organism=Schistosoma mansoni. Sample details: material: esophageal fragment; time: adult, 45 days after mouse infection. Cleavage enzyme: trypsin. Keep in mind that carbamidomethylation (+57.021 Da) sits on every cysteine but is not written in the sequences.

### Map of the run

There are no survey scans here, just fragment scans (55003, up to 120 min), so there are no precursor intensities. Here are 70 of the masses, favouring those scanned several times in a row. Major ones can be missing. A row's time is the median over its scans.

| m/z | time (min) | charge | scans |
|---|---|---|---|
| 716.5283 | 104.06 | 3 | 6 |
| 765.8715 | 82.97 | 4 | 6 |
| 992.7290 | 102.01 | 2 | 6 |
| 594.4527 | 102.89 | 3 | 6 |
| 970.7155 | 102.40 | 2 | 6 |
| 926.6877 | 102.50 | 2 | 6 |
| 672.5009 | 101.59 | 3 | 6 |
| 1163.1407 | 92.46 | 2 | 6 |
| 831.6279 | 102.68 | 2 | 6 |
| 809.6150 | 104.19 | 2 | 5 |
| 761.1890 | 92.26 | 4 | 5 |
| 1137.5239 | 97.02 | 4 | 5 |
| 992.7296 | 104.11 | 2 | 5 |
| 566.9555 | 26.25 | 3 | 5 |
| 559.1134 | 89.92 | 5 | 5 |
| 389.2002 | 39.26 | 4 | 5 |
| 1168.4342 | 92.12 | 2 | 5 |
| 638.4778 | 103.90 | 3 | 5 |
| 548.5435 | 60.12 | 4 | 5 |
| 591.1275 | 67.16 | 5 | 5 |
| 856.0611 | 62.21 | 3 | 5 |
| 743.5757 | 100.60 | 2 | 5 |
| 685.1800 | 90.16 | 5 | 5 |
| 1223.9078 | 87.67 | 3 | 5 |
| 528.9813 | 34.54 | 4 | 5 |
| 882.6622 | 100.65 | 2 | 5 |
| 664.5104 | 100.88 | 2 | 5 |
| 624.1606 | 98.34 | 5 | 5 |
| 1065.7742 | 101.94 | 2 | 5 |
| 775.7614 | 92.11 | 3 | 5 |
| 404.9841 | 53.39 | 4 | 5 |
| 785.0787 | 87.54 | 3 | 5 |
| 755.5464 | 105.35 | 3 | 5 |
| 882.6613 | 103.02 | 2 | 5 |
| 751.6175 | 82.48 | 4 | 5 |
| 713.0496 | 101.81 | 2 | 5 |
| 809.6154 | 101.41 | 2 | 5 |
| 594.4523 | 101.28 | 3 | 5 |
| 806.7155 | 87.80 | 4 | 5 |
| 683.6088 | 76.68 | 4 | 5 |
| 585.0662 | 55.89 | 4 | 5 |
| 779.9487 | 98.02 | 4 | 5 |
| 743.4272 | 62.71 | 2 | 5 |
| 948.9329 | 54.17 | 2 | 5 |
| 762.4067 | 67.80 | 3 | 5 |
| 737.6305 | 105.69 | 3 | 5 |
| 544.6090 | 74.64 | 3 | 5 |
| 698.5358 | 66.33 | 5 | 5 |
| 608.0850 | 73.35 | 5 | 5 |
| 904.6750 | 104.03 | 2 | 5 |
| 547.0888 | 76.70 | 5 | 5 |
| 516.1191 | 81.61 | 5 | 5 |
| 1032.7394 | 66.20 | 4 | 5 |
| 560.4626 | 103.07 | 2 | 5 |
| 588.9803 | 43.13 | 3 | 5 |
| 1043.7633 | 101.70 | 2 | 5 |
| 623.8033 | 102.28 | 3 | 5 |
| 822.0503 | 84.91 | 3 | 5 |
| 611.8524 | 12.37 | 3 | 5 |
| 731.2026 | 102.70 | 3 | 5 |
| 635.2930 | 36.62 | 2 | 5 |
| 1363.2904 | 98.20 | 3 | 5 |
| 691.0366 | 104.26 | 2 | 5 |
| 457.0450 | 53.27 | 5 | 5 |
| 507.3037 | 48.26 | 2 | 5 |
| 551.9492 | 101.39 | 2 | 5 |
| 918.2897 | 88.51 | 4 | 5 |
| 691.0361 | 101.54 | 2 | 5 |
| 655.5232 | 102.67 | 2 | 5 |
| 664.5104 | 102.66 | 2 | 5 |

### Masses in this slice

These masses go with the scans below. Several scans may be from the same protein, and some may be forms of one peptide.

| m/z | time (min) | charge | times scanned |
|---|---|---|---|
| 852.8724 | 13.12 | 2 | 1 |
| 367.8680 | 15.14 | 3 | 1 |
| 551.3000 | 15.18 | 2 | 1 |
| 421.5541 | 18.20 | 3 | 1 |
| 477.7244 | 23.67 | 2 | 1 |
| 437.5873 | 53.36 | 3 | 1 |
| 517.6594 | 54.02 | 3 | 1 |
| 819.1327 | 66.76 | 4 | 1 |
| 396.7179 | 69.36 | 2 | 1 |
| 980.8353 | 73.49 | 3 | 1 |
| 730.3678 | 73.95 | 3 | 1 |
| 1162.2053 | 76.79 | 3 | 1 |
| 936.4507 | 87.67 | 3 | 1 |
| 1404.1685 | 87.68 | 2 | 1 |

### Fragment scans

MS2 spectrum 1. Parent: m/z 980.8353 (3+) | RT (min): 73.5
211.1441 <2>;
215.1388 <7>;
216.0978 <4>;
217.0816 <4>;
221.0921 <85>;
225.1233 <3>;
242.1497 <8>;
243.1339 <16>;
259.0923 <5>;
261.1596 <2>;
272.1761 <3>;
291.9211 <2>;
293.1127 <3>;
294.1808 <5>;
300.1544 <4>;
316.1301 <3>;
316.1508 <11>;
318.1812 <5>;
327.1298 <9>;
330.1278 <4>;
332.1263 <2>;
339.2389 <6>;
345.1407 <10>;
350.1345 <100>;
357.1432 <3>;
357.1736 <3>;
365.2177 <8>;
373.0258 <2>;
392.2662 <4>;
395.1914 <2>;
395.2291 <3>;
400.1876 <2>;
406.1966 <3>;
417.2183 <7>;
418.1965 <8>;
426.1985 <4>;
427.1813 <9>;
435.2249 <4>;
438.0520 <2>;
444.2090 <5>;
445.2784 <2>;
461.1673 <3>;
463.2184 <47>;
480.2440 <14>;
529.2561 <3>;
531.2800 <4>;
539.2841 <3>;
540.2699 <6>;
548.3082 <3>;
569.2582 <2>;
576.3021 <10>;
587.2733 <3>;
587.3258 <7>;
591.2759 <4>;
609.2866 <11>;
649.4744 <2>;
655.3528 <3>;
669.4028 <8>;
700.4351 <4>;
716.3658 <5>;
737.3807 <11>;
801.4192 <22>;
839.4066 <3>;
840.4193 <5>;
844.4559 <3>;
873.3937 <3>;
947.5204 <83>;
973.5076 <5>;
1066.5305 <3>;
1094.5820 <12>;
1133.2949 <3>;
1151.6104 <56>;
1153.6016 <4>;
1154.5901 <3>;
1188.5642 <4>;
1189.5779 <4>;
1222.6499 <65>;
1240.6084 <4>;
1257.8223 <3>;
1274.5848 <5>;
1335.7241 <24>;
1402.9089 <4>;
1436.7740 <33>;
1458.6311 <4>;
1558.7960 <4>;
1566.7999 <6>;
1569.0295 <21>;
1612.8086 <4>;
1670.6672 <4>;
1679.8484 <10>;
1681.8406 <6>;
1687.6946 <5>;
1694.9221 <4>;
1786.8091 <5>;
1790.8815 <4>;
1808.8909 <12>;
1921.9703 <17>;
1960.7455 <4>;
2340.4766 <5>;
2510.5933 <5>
Assignments: 211.14 PI internal | 215.14 TL internal | 216.10 QS internal | 217.08 SE internal | 221.09 b2 | 225.12 EL-H2O internal | 242.15 IQ internal | 243.13 EL internal | 293.11 YE internal | 294.18 y2 | 316.15 SEV internal | 327.13 QSE-H2O internal | 332.13 b3-H2O | 339.24 PIK internal | 345.14 QSE internal | 350.13 b3 | 357.17 LEN internal | 365.22 y3 | 406.20 YEL internal | 417.22 y7-NH3(2+) | 435.22 a4 | 444.21 QSEV internal | 463.22 b4 | 480.24 y4 | 539.28 y9-NH3(2+) | 548.31 a5 | 576.30 b5 | 591.28 y5-H2O | 609.29 y5 | 737.38 y6 | 947.52 y8 | 1094.58 y9 | 1151.61 y10 | 1222.65 y11 | 1335.72 y12 | 1436.77 y13 | 1679.85 y15 | 1790.88 y16-H2O | 1808.89 y16 | 1921.97 y17
Proposed peptide: GYELIQSEVLENETLAGFPIKEDAFK
Posterior probability: 99%
Source protein: Aldedh domain-containing protein (A0A3Q0KEJ5)

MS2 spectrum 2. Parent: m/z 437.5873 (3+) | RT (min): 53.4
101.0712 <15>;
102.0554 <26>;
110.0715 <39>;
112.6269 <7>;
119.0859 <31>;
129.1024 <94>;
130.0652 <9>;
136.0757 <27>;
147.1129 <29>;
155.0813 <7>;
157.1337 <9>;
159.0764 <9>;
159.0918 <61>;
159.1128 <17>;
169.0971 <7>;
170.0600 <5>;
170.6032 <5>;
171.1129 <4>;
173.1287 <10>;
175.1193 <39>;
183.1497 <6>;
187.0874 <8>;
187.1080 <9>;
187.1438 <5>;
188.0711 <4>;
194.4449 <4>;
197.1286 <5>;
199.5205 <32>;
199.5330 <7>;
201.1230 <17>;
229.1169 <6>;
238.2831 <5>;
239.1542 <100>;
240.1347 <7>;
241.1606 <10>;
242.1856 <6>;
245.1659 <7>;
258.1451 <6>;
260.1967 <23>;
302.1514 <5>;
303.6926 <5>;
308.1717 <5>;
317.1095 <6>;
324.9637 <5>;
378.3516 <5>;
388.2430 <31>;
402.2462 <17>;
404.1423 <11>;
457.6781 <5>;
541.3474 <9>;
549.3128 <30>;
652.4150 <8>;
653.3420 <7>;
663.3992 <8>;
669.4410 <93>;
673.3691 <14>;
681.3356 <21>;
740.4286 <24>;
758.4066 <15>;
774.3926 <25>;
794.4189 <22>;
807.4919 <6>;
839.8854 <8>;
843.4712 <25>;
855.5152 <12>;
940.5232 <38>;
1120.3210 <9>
Assignments: 102.06 imm E | 110.07 imm H | 129.10 y1-H2O | 147.11 y1 | 159.11 a2 | 169.10 b2-H2O | 187.11 b2 | 240.13 b3-H2O | 242.19 y2-H2O | 258.15 b3 | 260.20 y2 | 673.37 y5 | 843.47 y7 | 940.52 y8
Proposed peptide: VSALPGLHFEIK
Posterior probability: 99%
Source protein: RRM domain-containing protein (A0A5K4FAQ7)

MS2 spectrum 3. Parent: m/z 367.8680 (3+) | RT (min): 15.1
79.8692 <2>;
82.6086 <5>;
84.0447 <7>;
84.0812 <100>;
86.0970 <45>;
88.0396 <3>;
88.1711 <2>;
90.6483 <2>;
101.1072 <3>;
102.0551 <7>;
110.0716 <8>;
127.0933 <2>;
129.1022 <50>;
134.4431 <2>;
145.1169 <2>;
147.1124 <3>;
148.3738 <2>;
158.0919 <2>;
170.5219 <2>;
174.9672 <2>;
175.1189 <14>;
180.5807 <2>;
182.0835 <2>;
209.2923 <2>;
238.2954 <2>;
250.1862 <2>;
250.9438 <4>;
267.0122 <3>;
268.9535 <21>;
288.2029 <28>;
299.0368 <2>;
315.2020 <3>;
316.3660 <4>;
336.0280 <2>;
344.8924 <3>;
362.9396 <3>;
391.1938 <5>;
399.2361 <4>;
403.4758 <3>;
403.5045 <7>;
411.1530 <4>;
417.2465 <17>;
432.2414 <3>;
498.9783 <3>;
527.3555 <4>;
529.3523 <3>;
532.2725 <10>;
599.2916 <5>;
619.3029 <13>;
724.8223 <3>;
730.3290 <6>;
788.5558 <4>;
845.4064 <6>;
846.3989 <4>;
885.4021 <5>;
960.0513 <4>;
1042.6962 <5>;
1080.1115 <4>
Assignments: 84.04 imm E-H2O | 84.08 imm K-NH3 | 86.10 imm L/I | 88.04 imm D | 101.11 a1 | 102.06 imm E | 129.10 b2(2+) | 158.09 y1-NH3 | 175.12 y1 | 288.20 y2 | 399.24 y3-H2O | 417.25 y3 | 532.27 y4 | 619.30 y5 | 845.41 y7
Proposed peptide: KKPESDELR
Posterior probability: 99%
Source protein: RRM domain-containing protein (A0A5K4FAQ7)

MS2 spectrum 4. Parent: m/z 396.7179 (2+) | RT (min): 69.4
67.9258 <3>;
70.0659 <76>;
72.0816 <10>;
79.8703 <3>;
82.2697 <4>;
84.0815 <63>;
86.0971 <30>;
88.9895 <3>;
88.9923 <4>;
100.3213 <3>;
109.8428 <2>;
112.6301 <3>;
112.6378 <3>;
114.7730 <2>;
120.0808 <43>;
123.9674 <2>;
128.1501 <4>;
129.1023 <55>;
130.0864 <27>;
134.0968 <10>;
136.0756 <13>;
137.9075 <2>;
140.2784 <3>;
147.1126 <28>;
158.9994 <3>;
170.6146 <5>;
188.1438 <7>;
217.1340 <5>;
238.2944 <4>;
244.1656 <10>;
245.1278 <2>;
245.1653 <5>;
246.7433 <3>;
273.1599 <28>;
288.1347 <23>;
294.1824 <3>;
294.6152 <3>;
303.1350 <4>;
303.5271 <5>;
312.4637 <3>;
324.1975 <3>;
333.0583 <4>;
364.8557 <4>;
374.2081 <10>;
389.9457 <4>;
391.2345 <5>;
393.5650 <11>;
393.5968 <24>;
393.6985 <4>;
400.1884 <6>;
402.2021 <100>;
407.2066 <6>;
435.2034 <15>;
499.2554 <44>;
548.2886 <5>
Assignments: 84.08 imm K-NH3 | 86.10 imm L/I | 129.10 y1-H2O | 130.09 y1-NH3 | 147.11 y1 | 245.17 a3 | 273.16 b3 | 374.21 y3-NH3 | 391.23 y3 | 402.20 b4
Proposed peptide: KGSEMIK
Posterior probability: 40%
Source protein: Phosphoinositide phospholipase C (A0A3Q0KTJ3), if the peptide is right

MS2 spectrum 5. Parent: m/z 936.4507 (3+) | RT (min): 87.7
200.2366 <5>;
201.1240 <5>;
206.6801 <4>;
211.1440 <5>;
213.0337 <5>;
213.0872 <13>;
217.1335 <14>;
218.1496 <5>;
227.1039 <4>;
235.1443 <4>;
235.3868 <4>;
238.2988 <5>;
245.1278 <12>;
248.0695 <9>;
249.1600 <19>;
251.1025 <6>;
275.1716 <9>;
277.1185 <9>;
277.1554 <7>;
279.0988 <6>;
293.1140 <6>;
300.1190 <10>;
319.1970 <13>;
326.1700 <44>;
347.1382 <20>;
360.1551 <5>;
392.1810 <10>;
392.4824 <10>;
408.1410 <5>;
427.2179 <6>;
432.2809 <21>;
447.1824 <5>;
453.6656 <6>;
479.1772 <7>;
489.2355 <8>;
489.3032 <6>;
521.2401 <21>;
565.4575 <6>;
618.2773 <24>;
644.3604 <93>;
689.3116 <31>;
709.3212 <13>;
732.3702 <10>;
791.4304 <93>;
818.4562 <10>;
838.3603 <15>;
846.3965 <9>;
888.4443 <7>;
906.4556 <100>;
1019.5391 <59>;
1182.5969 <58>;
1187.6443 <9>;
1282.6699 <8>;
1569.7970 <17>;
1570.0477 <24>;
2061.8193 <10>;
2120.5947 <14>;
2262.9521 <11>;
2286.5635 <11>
Assignments: 201.12 y2-NH3 | 211.14 PI internal | 213.09 PD internal | 217.13 PF-CO internal | 218.15 y2 | 227.10 EP internal | 245.13 PF internal | 249.16 YL-CO internal | 251.10 DY-CO internal | 277.12 FE internal | 277.16 YL internal | 279.10 DY internal | 293.11 YE internal | 300.12 b3-H2O | 319.20 y3 | 326.17 PID internal | 360.16 DFP internal | 392.18 IDY internal | 408.14 DYE internal | 427.22 PDLT internal | 432.28 y4 | 479.18 DYEA internal | 489.24 PIDY internal | 521.24 EPFF internal | 618.28 PIDYE internal | 644.36 y6 | 689.31 PIDYEA internal | 709.32 b6 | 732.37 y13-H2O(2+) | 791.43 y7 | 838.36 b7 | 888.44 y8-H2O | 906.46 y8 | 1019.54 y9 | 1182.60 y10
Proposed peptide: STEPFFEPIDYEAVYLDFPDLTAK
Posterior probability: 90%
Source protein: Hypoxia up-regulated protein 1 (A0A5K4EHY0)
Probably mixed in: SCVVVSGATTAIEIAEQQFTEVTIGAK, 3+, precursor 937.15. Ions: 248.07 b2 | 275.17 y3 | 347.14 b3 | 489.30 y5 | 818.46 y8

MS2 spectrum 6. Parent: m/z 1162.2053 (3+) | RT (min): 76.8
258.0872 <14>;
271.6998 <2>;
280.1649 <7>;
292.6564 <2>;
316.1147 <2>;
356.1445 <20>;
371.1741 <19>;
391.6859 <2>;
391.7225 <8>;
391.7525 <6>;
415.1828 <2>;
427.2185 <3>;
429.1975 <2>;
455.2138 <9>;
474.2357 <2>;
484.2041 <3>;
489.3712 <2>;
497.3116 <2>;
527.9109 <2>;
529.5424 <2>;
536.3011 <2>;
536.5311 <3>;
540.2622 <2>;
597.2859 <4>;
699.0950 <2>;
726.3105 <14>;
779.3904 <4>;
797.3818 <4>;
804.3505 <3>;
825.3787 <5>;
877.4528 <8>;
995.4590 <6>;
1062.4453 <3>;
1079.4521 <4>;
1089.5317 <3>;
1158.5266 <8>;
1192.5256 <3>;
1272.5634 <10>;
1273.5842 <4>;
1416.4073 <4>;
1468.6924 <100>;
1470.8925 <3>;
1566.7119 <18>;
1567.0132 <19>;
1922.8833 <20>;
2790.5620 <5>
Assignments: 258.09 PC internal | 356.14 PEE internal | 371.17 IPC internal | 429.20 ADEI internal | 484.20 b5-H2O | 536.30 y4 | 597.29 b6-H2O | 726.31 PCLPEE internal | 779.39 y6 | 995.46 y8 | 1079.45 b10 | 1158.53 y9 | 1192.53 b11 | 1272.56 y10 | 1468.69 y12 | 1922.88 y16
Proposed peptide: SVADEIGEDYIPCLPEEVPVNYSENEEFLK
Posterior probability: 90%
Source protein: Multifunctional methyltransferase subunit TRM112-like protein (G4VGT9)

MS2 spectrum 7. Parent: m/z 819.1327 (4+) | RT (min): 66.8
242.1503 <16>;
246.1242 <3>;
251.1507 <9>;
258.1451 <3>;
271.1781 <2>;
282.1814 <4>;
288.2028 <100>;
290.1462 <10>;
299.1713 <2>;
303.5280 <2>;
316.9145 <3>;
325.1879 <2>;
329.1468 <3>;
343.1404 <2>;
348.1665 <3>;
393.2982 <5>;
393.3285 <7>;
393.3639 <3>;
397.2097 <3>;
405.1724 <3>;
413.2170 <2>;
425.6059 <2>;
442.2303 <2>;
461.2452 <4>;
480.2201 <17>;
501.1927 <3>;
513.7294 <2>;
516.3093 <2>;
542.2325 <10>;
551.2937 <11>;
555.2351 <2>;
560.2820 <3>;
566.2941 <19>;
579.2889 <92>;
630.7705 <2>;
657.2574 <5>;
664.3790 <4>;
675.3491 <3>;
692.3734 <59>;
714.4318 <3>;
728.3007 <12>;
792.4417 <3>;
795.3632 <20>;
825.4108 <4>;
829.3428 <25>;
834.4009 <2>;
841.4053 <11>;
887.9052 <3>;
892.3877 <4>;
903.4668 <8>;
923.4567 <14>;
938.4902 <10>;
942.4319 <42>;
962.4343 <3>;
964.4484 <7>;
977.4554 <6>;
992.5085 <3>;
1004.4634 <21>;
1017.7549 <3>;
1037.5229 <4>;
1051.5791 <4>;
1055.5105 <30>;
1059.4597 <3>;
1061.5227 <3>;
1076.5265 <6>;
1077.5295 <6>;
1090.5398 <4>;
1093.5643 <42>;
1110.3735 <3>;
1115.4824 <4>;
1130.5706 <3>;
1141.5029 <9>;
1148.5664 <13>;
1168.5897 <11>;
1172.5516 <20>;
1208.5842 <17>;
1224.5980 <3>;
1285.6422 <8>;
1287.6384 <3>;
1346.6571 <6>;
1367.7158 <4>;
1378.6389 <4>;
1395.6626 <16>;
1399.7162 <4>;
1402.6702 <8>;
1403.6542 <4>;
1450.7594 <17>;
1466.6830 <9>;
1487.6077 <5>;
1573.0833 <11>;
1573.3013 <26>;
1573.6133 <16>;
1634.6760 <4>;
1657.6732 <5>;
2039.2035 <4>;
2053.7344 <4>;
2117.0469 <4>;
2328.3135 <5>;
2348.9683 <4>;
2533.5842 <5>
Assignments: 242.15 LQ internal | 251.15 b2 | 271.18 y2-NH3 | 288.20 y2 | 290.15 b5(2+) | 329.15 DNV internal | 348.17 b3-H2O | 442.23 LDNV internal | 461.25 b8(2+) | 480.22 b4 | 551.29 a5 | 566.29 y4 | 579.29 b5 | 664.38 a6 | 675.35 b6-NH3 | 692.37 b6 | 795.36 y6 | 887.91 y15(2+) | 903.47 b8-H2O | 923.46 y7 | 992.51 b9 | 1076.53 y9-NH3 | 1077.53 y9-NH3 M+1 | 1093.56 y9 | 1141.50 y19(2+) | 1148.57 b11-H2O | 1208.58 y10 | 1402.67 y12
Proposed peptide: HLDNVLQTASSWFDEQGHDGLKNDYDIR
Posterior probability: 99%
Source protein: Hypoxia up-regulated protein 1 (A0A5K4EHY0)
Probably mixed in: IPSNSDVQYPALLILTADHDDR, 3+, precursor 818.42. Ions: 405.17 y3 | 542.23 y4 | 657.26 y5 | 728.30 y6 | 829.34 y7 | 841.41 b8 | 942.43 y8 | 1004.46 b9 | 1055.51 y9 | 1168.59 y10 | 1172.55 b11 | 1285.64 b12

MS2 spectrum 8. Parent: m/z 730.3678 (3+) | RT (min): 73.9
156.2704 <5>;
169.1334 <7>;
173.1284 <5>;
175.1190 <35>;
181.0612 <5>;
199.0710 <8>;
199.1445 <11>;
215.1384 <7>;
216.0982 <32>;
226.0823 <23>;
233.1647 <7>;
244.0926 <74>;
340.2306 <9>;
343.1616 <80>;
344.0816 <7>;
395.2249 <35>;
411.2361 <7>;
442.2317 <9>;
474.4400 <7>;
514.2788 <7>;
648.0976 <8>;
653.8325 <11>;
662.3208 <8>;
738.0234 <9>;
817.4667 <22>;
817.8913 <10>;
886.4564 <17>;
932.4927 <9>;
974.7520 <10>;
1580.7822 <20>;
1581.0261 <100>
Assignments: 175.12 y1 | 199.14 VV internal | 216.10 a2 | 226.08 b2-H2O | 244.09 b2 | 343.16 b3 | 442.23 b4 | 662.32 y10(2+) | 817.47 y6 | 817.89 y13(2+) | 932.49 y7
Proposed peptide: NEVVIPVDEFDDIREMLR
Posterior probability: 90%
Source protein: BTB domain-containing protein (A0A5K4F8F1)

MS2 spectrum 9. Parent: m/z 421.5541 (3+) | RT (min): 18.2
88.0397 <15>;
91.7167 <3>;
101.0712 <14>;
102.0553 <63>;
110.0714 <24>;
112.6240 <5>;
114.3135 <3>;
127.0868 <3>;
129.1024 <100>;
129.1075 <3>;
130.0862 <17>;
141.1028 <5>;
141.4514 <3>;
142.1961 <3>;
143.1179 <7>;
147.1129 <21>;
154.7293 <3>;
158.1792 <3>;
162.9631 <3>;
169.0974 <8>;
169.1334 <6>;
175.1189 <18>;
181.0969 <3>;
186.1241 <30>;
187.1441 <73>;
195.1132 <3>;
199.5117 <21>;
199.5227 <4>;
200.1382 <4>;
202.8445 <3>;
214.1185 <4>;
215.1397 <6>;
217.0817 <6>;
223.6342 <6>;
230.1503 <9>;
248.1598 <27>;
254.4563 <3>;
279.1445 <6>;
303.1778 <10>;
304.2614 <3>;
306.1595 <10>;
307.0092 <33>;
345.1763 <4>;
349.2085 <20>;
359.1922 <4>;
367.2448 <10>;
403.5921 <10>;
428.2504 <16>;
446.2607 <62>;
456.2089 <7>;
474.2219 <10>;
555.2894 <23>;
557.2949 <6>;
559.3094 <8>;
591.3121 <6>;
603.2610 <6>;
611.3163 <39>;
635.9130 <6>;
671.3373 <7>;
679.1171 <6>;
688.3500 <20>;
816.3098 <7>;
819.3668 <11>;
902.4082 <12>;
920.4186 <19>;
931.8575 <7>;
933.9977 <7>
Assignments: 88.04 imm D | 102.06 imm E | 129.10 y1-H2O | 130.09 y1-NH3 | 147.11 y1 | 187.14 a2 | 215.14 b2 | 223.63 y4(2+) | 230.15 y2-H2O | 248.16 y2 | 345.18 KTD internal | 349.21 y3 | 428.25 y4-H2O | 446.26 y4 | 474.22 KTDE internal | 557.29 y5-H2O | 559.31 b5 | 688.35 b6 | 819.37 y7 | 902.41 y8-H2O | 920.42 y8
Proposed peptide: TLKTDEEPTTK
Posterior probability: 99%
Source protein: Hypoxia up-regulated protein 1 (A0A5K4EHY0)

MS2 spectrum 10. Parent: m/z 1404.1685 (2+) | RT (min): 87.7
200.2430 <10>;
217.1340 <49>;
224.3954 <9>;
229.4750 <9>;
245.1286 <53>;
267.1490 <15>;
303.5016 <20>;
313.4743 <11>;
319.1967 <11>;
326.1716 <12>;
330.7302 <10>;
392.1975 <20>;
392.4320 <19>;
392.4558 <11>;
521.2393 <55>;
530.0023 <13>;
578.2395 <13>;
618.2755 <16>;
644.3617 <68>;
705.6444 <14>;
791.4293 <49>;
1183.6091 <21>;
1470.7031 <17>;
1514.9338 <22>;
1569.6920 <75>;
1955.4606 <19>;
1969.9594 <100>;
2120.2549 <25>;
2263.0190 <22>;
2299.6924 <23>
The same neutral mass as scan 5, in a different charge state and at about the same time. Recurring here: that scan's y3, y6 and y7.
Assignments: 319.20 y3 | 326.17 PID internal | 392.20 PFF internal | 521.24 EPFF internal | 618.28 PIDYE internal | 644.36 y6 | 791.43 y7 | 1969.96 y17
Proposed peptide: STEPFFEPIDYEAVYLDFPDLTAK
Posterior probability: 60%
Source protein: Hypoxia up-regulated protein 1 (A0A5K4EHY0), if the peptide is right

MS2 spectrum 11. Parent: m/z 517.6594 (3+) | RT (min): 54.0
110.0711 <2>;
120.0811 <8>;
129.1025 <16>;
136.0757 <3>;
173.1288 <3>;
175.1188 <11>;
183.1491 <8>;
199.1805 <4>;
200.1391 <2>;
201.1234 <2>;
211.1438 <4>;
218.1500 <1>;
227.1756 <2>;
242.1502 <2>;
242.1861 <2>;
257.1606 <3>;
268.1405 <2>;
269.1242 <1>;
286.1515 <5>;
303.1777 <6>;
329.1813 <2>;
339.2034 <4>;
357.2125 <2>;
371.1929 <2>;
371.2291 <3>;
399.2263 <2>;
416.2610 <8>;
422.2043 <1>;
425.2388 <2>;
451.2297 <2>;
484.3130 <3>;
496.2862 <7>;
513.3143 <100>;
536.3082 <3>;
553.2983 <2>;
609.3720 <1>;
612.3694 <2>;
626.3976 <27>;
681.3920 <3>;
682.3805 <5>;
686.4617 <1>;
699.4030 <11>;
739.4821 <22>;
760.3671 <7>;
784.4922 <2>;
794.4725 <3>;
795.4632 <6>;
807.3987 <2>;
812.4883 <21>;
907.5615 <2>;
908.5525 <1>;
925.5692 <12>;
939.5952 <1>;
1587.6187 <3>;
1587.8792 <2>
Assignments: 173.13 SL-CO internal | 175.12 y1 | 183.15 IP-CO internal | 199.18 LI-CO internal | 201.12 SL internal | 211.14 IP internal | 227.18 LI internal | 242.15 IQ internal | 242.19 b2 | 257.16 y4(2+) | 286.15 y2-NH3 | 303.18 y2 | 329.18 IQS internal | 339.20 PIQ internal | 371.19 EIQ internal | 371.23 b3 | 416.26 y3 | 484.31 b4 | 496.29 y4-NH3 | 513.31 y4 | 609.37 y5-NH3 | 612.37 b5 | 626.40 y5 | 681.39 b6-H2O | 682.38 b6-NH3 | 699.40 b6 | 739.48 y6 | 784.49 a7 | 794.47 b7-H2O | 795.46 b7-NH3 | 812.49 b7 | 907.56 b8-H2O | 908.55 b8-NH3 | 925.57 b8 | 939.60 y8
Proposed peptide: IKEIQSLIIPIQR
Posterior probability: 90%
Other contenders: KIEIQSLIIPIQR (prob. 5%)
The order of two neighbouring residues is in doubt.
Source protein: Hypoxia up-regulated protein 1 (A0A5K4EHY0)

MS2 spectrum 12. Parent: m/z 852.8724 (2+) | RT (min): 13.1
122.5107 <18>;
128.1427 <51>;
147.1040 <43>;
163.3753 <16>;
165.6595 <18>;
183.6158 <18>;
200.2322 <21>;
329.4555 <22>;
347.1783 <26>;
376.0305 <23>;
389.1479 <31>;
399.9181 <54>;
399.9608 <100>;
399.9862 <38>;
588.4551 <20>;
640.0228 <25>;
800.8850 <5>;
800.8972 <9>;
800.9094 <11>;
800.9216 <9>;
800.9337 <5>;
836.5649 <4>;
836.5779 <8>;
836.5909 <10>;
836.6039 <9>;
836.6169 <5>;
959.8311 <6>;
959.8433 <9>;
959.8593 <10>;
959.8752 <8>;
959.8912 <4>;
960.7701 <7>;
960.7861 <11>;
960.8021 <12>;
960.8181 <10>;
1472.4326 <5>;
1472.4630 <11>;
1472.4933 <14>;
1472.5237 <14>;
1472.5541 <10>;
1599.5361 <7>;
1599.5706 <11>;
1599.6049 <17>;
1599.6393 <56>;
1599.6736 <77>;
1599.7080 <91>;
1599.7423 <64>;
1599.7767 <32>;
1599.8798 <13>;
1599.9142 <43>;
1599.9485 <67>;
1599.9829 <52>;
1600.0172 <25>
Assignments: -
Proposed peptide: no peptide assigned

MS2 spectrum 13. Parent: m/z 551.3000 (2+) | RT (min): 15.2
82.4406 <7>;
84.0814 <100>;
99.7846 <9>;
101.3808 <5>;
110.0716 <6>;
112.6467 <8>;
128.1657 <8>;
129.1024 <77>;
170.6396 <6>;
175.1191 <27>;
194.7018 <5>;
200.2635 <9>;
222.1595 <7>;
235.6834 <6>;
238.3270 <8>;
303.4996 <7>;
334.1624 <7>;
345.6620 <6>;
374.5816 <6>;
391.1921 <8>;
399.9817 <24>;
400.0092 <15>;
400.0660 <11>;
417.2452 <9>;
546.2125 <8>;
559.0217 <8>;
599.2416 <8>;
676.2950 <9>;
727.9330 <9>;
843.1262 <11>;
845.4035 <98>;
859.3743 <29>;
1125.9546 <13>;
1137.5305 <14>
The same neutral mass as scan 3, in a different charge state and at about the same time. Shared peaks include scan 3's y1, y3 and y7.
Assignments: 84.08 imm K-NH3 | 175.12 y1 | 417.25 y3 | 845.40 y7
Proposed peptide: KKPESDELR
Posterior probability: 90%
Source protein: RRM domain-containing protein (A0A5K4FAQ7)

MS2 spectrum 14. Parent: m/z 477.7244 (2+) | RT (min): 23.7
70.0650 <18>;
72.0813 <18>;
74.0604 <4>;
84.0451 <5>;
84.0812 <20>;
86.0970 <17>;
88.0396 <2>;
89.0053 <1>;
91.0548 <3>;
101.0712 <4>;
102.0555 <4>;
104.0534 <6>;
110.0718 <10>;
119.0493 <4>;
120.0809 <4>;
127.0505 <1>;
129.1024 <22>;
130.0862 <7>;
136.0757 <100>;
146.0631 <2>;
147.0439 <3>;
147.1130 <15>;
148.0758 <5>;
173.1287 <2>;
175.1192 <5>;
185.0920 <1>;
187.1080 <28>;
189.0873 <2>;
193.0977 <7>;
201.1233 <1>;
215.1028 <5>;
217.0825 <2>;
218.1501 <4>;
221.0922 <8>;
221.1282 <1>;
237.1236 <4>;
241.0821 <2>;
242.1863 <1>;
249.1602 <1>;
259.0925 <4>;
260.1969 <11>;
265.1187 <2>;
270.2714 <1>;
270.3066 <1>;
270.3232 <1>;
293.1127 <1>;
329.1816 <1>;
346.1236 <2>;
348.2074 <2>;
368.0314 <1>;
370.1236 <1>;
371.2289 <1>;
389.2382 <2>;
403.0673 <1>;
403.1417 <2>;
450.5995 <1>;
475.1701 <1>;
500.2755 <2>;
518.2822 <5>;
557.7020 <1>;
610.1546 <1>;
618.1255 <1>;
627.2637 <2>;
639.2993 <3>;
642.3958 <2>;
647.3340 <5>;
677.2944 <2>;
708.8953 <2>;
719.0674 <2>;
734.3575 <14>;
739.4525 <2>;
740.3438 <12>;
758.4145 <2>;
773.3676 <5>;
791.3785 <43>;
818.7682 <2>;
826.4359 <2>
Assignments: 84.05 imm E-H2O | 84.08 imm K-NH3 | 86.10 imm L/I | 102.06 imm E | 129.10 y1-H2O | 130.09 y1-NH3 | 136.08 imm Y | 147.11 y1 | 189.09 SE-CO internal | 193.10 a2 | 217.08 SE internal | 221.09 b2 | 241.08 EE-H2O internal | 242.19 y2-H2O | 259.09 EE internal | 260.20 y2 | 346.12 SEE internal | 371.23 y3-H2O | 389.24 y3 | 475.17 SEEE internal | 500.28 y4-H2O | 518.28 y4 | 734.36 y6 | 773.37 y7-H2O | 791.38 y7
Proposed peptide: YGSEEELK
Posterior probability: 99%
Source protein: Hypoxia up-regulated protein 1 (A0A5K4EHY0)

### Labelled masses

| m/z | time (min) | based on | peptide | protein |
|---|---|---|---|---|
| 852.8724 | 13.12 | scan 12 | not assigned | - |
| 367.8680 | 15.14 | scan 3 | KKPESDELR | RRM domain-containing protein (A0A5K4FAQ7) |
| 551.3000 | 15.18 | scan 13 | KKPESDELR | RRM domain-containing protein (A0A5K4FAQ7) |
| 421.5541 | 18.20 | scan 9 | TLKTDEEPTTK | Hypoxia up-regulated protein 1 (A0A5K4EHY0) |
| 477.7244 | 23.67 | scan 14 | YGSEEELK | Hypoxia up-regulated protein 1 (A0A5K4EHY0) |
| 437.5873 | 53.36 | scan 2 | VSALPGLHFEIK | RRM domain-containing protein (A0A5K4FAQ7) |
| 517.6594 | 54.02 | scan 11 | IKEIQSLIIPIQR | Hypoxia up-regulated protein 1 (A0A5K4EHY0) |
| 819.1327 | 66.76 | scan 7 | HLDNVLQTASSWFDEQGHDGLKNDYDIR | Hypoxia up-regulated protein 1 (A0A5K4EHY0) |
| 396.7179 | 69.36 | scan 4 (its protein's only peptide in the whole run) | KGSEMIK (only a guess) | Phosphoinositide phospholipase C (A0A3Q0KTJ3), if the peptide is right (rests on one peptide) |
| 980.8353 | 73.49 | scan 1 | GYELIQSEVLENETLAGFPIKEDAFK | Aldedh domain-containing protein (A0A3Q0KEJ5) |
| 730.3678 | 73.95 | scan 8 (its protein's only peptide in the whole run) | NEVVIPVDEFDDIREMLR | BTB domain-containing protein (A0A5K4F8F1) (rests on one peptide) |
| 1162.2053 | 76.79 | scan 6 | SVADEIGEDYIPCLPEEVPVNYSENEEFLK | Multifunctional methyltransferase subunit TRM112-like protein (G4VGT9) |
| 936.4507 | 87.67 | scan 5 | STEPFFEPIDYEAVYLDFPDLTAK | Hypoxia up-regulated protein 1 (A0A5K4EHY0) |
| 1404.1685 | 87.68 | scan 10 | STEPFFEPIDYEAVYLDFPDLTAK (uncertain) | Hypoxia up-regulated protein 1 (A0A5K4EHY0), if the peptide is right |

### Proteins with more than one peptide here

- Scans 2, 3 and 13: 2 peptides of RRM domain-containing protein (A0A5K4FAQ7). These scans cover residues 200-208 and 274-285 of its 473 residues.
- Scans 5, 7, 9, 11 and 14: 5 peptides of Hypoxia up-regulated protein 1 (A0A5K4EHY0). These scans cover residues 651-674, 721-769 and 942-952 of its 965 residues. Scan 10 may belong here too.